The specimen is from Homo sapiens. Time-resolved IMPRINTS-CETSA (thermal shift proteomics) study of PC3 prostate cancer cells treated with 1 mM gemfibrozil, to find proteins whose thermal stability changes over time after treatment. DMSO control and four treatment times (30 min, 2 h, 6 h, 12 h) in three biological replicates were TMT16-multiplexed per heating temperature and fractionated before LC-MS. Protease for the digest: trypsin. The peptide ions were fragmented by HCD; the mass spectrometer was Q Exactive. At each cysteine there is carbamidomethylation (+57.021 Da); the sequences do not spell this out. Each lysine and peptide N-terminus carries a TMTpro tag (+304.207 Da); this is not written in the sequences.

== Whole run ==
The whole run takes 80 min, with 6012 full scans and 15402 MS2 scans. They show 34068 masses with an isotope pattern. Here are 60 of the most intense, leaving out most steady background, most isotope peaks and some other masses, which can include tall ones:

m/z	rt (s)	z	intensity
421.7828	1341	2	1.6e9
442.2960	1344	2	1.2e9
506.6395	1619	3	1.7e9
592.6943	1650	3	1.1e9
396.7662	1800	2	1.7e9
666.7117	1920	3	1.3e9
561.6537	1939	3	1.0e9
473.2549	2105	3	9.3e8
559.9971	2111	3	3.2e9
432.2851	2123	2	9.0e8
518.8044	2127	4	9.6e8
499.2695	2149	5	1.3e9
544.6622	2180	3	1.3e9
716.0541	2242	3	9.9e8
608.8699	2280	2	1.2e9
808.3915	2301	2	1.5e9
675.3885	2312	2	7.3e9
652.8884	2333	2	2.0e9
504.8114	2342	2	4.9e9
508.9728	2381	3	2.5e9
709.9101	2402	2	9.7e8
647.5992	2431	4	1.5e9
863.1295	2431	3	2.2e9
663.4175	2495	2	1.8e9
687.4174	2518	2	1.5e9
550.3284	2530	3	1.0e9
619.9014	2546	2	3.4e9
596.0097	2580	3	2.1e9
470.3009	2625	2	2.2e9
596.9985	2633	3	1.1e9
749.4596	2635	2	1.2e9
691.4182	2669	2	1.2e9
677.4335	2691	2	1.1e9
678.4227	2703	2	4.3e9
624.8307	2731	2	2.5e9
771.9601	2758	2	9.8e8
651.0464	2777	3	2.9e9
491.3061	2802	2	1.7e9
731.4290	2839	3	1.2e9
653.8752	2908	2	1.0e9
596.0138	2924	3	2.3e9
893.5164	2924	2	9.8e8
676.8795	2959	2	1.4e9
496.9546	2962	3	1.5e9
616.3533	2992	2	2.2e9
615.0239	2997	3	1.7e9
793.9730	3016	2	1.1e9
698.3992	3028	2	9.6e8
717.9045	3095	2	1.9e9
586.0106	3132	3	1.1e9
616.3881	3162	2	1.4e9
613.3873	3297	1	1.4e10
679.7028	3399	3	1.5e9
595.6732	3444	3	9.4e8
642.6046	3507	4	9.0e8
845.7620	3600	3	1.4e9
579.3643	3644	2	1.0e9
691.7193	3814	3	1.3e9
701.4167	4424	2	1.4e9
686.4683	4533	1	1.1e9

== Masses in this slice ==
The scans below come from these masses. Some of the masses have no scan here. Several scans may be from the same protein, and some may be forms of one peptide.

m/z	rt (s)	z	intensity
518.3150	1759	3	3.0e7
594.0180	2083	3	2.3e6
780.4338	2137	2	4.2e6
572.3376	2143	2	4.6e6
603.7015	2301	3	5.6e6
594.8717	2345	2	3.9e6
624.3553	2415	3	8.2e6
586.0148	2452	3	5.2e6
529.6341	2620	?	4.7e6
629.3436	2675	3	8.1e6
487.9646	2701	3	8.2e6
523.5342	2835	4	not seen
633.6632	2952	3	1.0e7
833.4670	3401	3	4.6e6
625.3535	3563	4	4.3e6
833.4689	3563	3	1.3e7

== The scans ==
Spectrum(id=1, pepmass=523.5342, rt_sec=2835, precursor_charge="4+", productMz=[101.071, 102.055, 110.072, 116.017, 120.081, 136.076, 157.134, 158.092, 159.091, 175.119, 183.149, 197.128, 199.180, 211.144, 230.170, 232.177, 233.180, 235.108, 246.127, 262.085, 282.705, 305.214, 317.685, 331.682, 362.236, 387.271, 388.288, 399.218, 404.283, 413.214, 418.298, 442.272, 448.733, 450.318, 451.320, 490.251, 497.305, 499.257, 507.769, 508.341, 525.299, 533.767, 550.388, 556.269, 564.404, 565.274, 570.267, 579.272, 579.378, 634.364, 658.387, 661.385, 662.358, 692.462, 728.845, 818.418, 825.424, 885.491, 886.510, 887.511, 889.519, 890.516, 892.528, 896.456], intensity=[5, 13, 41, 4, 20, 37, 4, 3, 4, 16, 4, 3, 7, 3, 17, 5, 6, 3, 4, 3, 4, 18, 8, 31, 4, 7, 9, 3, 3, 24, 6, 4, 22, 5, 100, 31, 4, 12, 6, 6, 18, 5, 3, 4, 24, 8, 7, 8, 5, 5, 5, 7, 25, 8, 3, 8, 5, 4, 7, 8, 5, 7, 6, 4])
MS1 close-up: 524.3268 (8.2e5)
What each peak is: 451.320 y1+, 110.072 immonium H, 136.076 immonium Y, 490.251 b6-H2O++, 331.682 b3++, 662.358 b3+, 564.404 y2+, 413.214 b4++, 448.733 b5++, 305.214 intact tag, 525.299 b2+, 102.055 immonium E, 499.257 b6++, 579.272 b7++, 692.462 y4+, 570.267 b7-H2O++, 634.364 a3+, 825.424 b4+, 282.705 y2++, 362.236 b1+, 896.456 b5+, 497.305 a2+, 235.108 internal YA, 262.085 internal TC, 728.845 b10++
First choice: GYHYATCLEGALK, probability 0.99

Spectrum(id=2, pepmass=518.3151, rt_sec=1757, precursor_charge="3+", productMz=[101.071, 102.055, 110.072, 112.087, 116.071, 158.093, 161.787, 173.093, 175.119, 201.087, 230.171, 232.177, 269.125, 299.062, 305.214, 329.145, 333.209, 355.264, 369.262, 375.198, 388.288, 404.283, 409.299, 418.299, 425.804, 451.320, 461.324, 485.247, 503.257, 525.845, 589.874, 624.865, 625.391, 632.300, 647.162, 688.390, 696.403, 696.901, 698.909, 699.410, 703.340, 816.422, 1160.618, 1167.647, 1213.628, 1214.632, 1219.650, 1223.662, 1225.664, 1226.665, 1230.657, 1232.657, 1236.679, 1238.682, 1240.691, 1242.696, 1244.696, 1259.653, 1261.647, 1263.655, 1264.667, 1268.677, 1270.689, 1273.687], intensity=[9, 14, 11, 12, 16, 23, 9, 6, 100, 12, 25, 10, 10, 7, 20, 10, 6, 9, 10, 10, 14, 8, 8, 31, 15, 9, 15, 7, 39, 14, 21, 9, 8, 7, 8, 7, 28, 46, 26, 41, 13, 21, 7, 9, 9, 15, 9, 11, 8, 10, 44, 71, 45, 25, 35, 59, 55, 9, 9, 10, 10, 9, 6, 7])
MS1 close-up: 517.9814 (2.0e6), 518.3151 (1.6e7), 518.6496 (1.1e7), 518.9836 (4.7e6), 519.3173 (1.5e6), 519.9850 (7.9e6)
What each peak is: 175.119 y1+, 503.257 y4+, 418.299 b1+, 158.093 y1-NH3+, 589.874 b5++, 305.214 intact tag, 461.324 b3++, 425.804 b2++, 525.845 b4++, 102.055 immonium E, 703.340 y6+, 112.087 immonium R-NH3, 375.198 y3+, 329.145 internal AEQ, 101.071 immonium Q, 632.300 y5+, 485.247 y4-H2O+
First choice: LKAEQEAR, probability 0.99

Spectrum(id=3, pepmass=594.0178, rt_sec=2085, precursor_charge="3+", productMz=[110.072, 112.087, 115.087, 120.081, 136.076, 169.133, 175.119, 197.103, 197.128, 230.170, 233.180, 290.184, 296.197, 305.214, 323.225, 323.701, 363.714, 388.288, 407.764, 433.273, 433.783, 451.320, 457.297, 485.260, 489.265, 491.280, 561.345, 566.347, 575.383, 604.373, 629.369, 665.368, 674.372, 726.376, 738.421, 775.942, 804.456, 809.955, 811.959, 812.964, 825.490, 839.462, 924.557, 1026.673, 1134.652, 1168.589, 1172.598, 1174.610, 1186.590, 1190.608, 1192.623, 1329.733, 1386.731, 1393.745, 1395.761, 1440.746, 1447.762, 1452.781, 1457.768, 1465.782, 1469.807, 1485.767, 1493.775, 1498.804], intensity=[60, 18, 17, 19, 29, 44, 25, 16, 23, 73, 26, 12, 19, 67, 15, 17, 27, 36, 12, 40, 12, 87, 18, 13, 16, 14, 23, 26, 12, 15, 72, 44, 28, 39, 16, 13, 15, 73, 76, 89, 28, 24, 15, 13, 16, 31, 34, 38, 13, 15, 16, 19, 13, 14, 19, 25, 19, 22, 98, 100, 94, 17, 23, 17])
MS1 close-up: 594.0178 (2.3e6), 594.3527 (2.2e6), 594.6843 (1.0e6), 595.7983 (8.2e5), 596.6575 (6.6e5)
What each peak is: 451.320 y1+, 629.369 b3-NH3+, 305.214 intact tag, 665.368 b9++, 433.273 b1+, 726.376 y3+, 825.490 b5-NH3+, 363.714 b4-NH3++, 566.347 y2+, 839.462 y4+, 296.197 internal PVV, 1329.733 b9+, 112.087 immonium R-NH3, 323.701 b3++, 1134.652 y7+, 924.557 b6-NH3+
First choice: QGRPVVICDK, probability 0.99

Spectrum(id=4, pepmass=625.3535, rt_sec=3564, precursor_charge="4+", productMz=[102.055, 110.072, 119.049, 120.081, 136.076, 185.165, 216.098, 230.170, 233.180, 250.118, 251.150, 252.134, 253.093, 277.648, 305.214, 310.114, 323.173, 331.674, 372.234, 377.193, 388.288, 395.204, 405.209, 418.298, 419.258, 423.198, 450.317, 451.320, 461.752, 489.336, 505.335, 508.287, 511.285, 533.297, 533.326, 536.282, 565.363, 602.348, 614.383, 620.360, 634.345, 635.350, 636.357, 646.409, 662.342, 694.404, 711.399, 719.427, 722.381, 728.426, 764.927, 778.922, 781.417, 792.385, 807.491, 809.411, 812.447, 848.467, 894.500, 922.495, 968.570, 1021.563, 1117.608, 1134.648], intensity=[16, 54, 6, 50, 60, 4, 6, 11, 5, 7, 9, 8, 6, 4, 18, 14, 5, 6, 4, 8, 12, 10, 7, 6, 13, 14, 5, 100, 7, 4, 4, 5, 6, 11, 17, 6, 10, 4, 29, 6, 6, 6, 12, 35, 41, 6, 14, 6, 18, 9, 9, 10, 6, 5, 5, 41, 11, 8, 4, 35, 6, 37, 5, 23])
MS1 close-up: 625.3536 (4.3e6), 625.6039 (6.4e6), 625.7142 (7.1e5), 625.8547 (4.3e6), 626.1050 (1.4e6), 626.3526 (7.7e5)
What each peak is: 451.320 y1+, 136.076 immonium Y, 110.072 immonium H, 120.081 immonium F, 809.411 b4+, 662.342 b3+, 1021.563 b6+, 922.495 b5+, 614.383 y2+, 1134.648 b7+, 305.214 intact tag, 722.381 b10++, 102.055 immonium E, 711.399 y3-NH3+, 423.198 internal IHN[Deamidated]G, 310.114 internal HN[Deamidated]G, 419.258 b1+, 636.357 b8++, 812.447 y4-NH3+, 533.297 b2+, 778.922 b11++, 251.150 internal IH, 728.426 y3+, 253.093 internal HN[Deamidated], 781.417 a4+, 216.098 internal TN, 634.345 a3+, 792.385 b4-NH3+, 894.500 a5+
First choice: NNEFIVIHN[Deamidated]GIITNYK, probability 0.95

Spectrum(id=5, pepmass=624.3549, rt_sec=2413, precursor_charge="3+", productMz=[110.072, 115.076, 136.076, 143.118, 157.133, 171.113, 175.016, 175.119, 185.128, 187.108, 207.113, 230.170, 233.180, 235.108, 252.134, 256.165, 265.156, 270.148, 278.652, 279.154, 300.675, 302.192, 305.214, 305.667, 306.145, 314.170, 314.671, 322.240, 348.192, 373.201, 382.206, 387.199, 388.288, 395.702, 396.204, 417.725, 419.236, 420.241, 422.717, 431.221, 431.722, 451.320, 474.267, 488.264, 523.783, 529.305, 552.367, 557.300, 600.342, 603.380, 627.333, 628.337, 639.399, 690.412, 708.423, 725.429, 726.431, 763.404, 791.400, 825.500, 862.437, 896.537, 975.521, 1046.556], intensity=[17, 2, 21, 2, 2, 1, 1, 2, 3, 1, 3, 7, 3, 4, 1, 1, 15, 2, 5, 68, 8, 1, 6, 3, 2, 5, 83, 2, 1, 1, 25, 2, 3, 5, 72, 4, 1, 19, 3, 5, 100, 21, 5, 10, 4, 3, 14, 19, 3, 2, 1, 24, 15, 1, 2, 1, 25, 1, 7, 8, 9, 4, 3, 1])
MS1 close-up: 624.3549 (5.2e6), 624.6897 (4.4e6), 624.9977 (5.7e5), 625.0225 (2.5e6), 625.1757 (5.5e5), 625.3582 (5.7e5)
What each peak is: 431.722 b5++, 314.671 b3++, 396.204 b4++, 279.154 b2++, 726.431 y4+, 628.337 b3+, 136.076 immonium Y, 451.320 y1+, 557.300 b2+, 420.241 b1+, 110.072 immonium H, 639.399 y3+, 552.367 y2+, 488.264 b6++, 862.437 b5+, 825.500 y5+, 791.400 b4+, 305.214 intact tag, 235.108 internal AY, 896.537 y6+, 523.783 b7++, 185.128 internal AL, 529.305 a2+, 600.342 a3+, 207.113 internal AY-CO, 422.717 b5-H2O++, 305.667 b3-H2O++, 975.521 b6+, 143.118 internal AV-CO, 270.148 b2-H2O++, 387.199 b4-H2O++, 708.423 y4-H2O+, 157.133 internal AL-CO, 306.145 internal AYA, 187.108 internal VS, 171.113 internal AV, 763.404 a4+, 1046.556 b7+, 256.165 internal ALA, 348.192 internal YAL
First choice: DHAYALAVSSTK, probability 0.99

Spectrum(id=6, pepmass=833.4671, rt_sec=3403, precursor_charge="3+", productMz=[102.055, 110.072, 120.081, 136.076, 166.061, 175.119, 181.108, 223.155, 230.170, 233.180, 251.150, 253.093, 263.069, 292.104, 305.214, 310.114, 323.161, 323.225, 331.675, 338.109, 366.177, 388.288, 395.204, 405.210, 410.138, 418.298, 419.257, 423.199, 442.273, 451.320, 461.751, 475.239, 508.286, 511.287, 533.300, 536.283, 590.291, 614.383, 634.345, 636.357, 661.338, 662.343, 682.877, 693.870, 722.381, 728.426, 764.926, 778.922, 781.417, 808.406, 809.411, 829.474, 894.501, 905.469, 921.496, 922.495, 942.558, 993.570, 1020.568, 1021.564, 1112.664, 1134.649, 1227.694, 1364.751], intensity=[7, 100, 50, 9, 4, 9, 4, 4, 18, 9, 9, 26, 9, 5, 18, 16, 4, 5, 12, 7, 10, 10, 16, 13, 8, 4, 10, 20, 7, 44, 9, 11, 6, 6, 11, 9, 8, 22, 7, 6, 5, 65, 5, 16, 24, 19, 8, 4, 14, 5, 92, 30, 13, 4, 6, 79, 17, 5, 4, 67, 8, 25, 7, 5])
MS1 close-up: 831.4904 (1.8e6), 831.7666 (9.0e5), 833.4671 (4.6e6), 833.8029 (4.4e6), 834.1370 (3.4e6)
Same neutral mass as scan 4, in a different charge state, but 3 min earlier. The peaks in common include scan 4's b6+, b7+, b8++, b10++, b11++, y1+, y2+ and y3+.
What each peak is: 110.072 immonium H, 809.411 b4+, 922.495 b5+, 1021.564 b6+, 662.343 b3+, 120.081 immonium F, 451.320 y1+, 829.474 y4+, 253.093 internal HN[Deamidated], 1134.649 b7+, 722.381 b10++, 614.383 y2+, 423.199 internal IHN[Deamidated]G, 728.426 y3+, 305.214 intact tag, 942.558 y5+, 693.870 b9++, 310.114 internal HN[Deamidated]G, 781.417 a4+, 894.501 a5+, 533.300 b2+, 366.177 internal IHN[Deamidated], 419.257 b1+, 251.150 internal IH, 136.076 immonium Y, 1112.664 y7+, 634.345 a3+, 1227.694 y8+, 102.055 immonium E, 636.357 b8++, 1364.751 y9+, 993.570 a6+, 682.877 y9++, 905.469 b5-NH3+, 223.155 internal IH-CO, 778.922 b11++
First choice: NNEFIVIHN[Deamidated]GIITNYK, probability 0.99

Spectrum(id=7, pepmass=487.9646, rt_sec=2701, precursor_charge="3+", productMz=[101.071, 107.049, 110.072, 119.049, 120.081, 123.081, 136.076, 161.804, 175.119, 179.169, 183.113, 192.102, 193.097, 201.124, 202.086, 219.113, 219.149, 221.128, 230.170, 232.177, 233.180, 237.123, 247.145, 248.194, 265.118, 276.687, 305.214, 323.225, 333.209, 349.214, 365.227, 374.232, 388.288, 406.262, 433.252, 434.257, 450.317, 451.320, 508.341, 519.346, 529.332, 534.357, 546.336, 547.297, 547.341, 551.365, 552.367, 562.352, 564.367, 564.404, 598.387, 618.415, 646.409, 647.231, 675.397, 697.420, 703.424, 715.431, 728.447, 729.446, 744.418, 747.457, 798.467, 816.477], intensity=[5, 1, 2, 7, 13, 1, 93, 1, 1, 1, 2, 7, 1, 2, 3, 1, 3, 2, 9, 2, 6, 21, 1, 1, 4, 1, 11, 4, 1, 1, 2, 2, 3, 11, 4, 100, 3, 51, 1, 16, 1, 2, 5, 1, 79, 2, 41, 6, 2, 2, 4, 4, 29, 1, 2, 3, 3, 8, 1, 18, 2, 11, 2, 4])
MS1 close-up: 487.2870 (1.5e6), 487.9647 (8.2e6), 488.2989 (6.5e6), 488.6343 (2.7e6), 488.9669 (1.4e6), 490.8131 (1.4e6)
What each peak is: 434.257 b1+, 136.076 immonium Y, 547.341 b2+, 451.320 y1+, 552.367 y2+, 646.409 b3+, 237.123 internal TY-CO, 729.446 b4-H2O+, 519.346 a2+, 305.214 intact tag, 747.457 b4+, 406.262 a1+, 715.431 y3+, 618.415 a3+, 265.118 internal TY, 816.477 y4+, 697.420 y3-H2O+, 534.357 y2-H2O+, 798.467 y4-H2O+, 201.124 internal VT, 183.113 internal VT-H2O, 529.332 b2-H2O+, 349.214 y3-H2O++, 276.687 y2++
First choice: EIVTYTK, probability 0.99

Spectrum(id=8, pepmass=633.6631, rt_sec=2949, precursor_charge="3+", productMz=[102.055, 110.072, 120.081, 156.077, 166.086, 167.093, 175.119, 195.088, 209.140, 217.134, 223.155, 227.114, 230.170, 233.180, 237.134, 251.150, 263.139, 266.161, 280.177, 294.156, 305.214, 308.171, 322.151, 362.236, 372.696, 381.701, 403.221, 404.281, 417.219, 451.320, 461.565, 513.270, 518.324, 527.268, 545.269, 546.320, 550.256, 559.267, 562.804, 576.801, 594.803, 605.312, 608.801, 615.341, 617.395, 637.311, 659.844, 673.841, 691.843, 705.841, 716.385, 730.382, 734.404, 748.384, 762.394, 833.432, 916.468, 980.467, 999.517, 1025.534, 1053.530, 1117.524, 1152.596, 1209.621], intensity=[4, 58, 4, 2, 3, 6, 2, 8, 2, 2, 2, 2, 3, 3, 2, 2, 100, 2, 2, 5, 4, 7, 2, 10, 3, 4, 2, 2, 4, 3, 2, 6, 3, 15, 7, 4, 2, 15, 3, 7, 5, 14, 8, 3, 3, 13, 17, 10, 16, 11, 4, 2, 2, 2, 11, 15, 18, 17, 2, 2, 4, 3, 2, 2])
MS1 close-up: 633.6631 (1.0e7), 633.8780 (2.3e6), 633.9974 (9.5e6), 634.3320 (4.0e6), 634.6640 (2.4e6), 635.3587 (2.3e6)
What each peak is: 263.139 y2+, 110.072 immonium H, 916.468 b7-CH4SO+, 980.467 b7+, 559.267 b8++, 833.432 b6+, 637.311 b10++, 762.394 b5+, 705.841 b11++, 362.236 b1+, 195.088 internal GH, 608.801 b9++, 308.171 internal GHL, 167.093 internal GH-CO, 294.156 internal HVG, 546.320 b3+, 1053.530 b8-CH4SO+, 120.081 immonium F, 102.055 immonium E, 305.214 intact tag, 615.341 b4-H2O+, 1117.524 b8+, 166.086 y1+, 518.324 a3+, 209.140 internal HV-CO, 223.155 internal HL-CO, 734.404 a5+, 251.150 internal HL, 237.134 internal HV, 1209.621 b10-CH4SO+, 550.256 b8-H2O++, 1152.596 b9-CH4SO+
First choice: GPSSEAM[Oxidation]HVGHLIPF, probability 0.99

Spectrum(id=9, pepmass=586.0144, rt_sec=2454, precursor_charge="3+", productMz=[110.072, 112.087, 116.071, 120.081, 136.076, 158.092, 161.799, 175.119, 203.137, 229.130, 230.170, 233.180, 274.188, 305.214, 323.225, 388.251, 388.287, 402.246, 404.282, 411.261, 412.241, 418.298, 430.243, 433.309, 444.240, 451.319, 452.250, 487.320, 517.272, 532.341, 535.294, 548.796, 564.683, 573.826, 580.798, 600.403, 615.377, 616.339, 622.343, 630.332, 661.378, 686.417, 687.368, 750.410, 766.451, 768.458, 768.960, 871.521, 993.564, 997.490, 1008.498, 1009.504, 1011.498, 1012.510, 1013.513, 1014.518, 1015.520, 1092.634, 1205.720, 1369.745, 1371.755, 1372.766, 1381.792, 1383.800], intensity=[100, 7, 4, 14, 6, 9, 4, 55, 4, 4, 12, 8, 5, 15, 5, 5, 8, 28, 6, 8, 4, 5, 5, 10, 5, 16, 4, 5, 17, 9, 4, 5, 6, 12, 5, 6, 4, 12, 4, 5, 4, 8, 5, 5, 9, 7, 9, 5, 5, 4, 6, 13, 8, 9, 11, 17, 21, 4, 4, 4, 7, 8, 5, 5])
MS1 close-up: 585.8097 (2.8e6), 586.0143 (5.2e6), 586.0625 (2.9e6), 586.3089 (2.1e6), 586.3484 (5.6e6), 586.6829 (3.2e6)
What each peak is: 175.119 y1+, 305.214 intact tag, 158.092 y1-NH3+, 411.261 y4++, 112.087 immonium R-NH3, 564.683 parent-CH4SO+++, 600.403 b3-CH4SO+, 487.320 b2-CH4SO+, 871.521 b6-CH4SO+, 993.564 y6+, 1205.720 y8+, 452.250 b1+, 1092.634 y7+
First choice: M[Oxidation]VLVGDVKDR, probability 0.85

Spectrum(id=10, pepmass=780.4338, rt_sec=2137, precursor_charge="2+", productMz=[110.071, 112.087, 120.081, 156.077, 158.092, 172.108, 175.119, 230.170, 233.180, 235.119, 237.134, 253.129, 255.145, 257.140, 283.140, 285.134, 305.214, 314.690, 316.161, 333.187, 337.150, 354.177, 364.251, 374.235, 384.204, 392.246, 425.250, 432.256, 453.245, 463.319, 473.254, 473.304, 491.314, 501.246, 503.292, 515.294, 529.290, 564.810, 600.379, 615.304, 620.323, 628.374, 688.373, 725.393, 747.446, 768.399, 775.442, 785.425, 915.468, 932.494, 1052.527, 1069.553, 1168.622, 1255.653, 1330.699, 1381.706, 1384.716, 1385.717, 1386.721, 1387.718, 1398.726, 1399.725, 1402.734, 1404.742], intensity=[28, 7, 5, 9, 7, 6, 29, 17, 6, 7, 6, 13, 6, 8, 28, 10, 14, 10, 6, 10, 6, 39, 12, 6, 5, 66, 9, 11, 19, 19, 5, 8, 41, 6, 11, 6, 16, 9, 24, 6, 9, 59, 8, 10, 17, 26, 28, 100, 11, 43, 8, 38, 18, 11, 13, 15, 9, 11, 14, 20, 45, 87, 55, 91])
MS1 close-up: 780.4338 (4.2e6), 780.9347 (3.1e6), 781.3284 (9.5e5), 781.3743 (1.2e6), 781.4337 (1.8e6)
What each peak is: 785.425 y8+, 392.246 b1+, 628.374 b3+, 932.494 y9+, 491.314 b2+, 354.177 internal PGQA, 1069.553 y10+, 175.119 y1+, 110.071 immonium H, 775.442 b4+, 283.140 internal PGQ, 768.399 y8-NH3+, 600.379 a3+, 453.245 internal PGQAV, 463.319 a2+, 1168.622 y11+, 747.446 a4+, 529.290 b7++, 305.214 intact tag, 364.251 a1+, 915.468 y9-NH3+, 432.256 y4+, 503.292 y5+, 285.134 internal HF, 333.187 y3+, 564.810 b8++, 1052.527 y10-NH3+, 688.373 y7+, 257.140 internal HF-CO, 473.304 b2-H2O+, 158.092 y1-NH3+, 112.087 immonium R-NH3, 237.134 internal VH, 316.161 y3-NH3+, 384.204 internal VHF, 120.081 immonium F
First choice: SVHFPGQAVGTR, probability 0.99

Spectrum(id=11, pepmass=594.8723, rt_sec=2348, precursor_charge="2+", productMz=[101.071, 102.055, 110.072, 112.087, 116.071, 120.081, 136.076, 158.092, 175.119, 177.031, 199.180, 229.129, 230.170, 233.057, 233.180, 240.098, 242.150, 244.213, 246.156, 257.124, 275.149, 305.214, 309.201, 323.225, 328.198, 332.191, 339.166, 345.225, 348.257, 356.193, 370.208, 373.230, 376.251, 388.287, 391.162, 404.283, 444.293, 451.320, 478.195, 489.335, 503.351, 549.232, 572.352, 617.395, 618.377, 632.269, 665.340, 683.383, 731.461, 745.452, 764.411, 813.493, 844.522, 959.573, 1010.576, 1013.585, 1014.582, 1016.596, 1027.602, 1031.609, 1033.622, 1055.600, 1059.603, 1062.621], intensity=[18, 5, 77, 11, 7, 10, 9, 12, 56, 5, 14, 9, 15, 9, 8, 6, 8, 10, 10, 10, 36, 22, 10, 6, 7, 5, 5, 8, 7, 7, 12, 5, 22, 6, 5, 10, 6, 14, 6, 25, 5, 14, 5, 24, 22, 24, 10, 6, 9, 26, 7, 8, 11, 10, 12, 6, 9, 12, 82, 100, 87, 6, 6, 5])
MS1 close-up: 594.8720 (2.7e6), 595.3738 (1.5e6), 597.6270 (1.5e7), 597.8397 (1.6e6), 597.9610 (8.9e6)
What each peak is: 175.119 y1+, 745.452 b4+, 489.335 b2+, 617.395 b3+, 376.251 b1+, 305.214 intact tag, 101.071 immonium Q, 158.092 y1-NH3+, 370.208 internal LQQ, 844.522 b5+, 112.087 immonium R-NH3, 246.156 y2+, 229.129 y2-NH3+, 813.493 y7+, 345.225 y3+, 356.193 internal QQV, 348.257 a1+, 328.198 y3-NH3+, 444.293 y4+, 683.383 y6-NH3+, 572.352 y5+
First choice: ALQQVVAR, probability 0.99

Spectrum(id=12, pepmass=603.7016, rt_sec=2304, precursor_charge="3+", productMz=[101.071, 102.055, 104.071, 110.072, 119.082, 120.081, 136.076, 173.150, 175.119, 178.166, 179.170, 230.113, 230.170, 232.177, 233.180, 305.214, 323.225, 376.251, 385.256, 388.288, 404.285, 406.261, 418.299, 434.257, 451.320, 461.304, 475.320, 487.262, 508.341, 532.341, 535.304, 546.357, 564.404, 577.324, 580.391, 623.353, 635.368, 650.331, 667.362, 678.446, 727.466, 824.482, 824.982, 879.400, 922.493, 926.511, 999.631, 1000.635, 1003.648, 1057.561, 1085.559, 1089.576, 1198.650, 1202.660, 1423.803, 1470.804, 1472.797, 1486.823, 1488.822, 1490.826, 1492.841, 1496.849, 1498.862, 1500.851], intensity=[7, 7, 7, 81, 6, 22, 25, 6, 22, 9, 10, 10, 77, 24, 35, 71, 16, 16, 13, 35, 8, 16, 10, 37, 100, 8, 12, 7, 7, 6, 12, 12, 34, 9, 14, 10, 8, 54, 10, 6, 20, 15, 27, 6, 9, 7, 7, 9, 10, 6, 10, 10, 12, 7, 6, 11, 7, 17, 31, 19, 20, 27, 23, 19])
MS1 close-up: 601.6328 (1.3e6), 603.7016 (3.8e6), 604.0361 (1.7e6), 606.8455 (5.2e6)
What each peak is: 451.320 y1+, 305.214 intact tag, 650.331 b3+, 434.257 b1+, 564.404 y2+, 136.076 immonium Y, 727.466 y3+, 406.261 a1+, 824.482 internal DKYI, 580.391 y4++, 535.304 b2+, 623.353 b5++, 102.055 immonium E
First choice: ETDKYIK, probability 0.99

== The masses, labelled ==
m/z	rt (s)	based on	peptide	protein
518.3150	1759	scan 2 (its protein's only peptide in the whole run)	LKAEQEAR	MACO1 (rests on one peptide)
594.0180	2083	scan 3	QGRPVVICDK	GFPT1
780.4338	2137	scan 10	SVHFPGQAVGTR	GFPT1
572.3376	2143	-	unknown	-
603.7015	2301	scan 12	ETDKYIK	STX7
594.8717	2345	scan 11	ALQQVVAR	GFPT1
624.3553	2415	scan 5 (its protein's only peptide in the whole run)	DHAYALAVSSTK	OXSM (rests on one peptide)
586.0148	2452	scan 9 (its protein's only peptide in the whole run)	M[Oxidation]VLVGDVKDR	PRPS1 (or a close relative) (rests on one peptide)
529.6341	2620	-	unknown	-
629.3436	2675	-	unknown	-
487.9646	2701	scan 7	EIVTYTK	DYNC1I2
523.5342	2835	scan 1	GYHYATCLEGALK	GFPT1
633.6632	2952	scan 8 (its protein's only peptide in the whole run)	GPSSEAM[Oxidation]HVGHLIPF	WARS1 (rests on one peptide)
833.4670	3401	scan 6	NNEFIVIHN[Deamidated]GIITNYK	GFPT1
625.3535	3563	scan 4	NNEFIVIHN[Deamidated]GIITNYK	GFPT1
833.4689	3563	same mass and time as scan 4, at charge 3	NNEFIVIHN[Deamidated]GIITNYK	GFPT1

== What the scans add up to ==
- Scans 1, 3, 4, 6, 10 and 11: 5 peptides of Glutamine--fructose-6-phosphate aminotransferase [isomerizing] 1 (GFPT1, Q06210). These scans cover residues 115-130, 191-202, 564-576 and 623-640 of its 699 residues.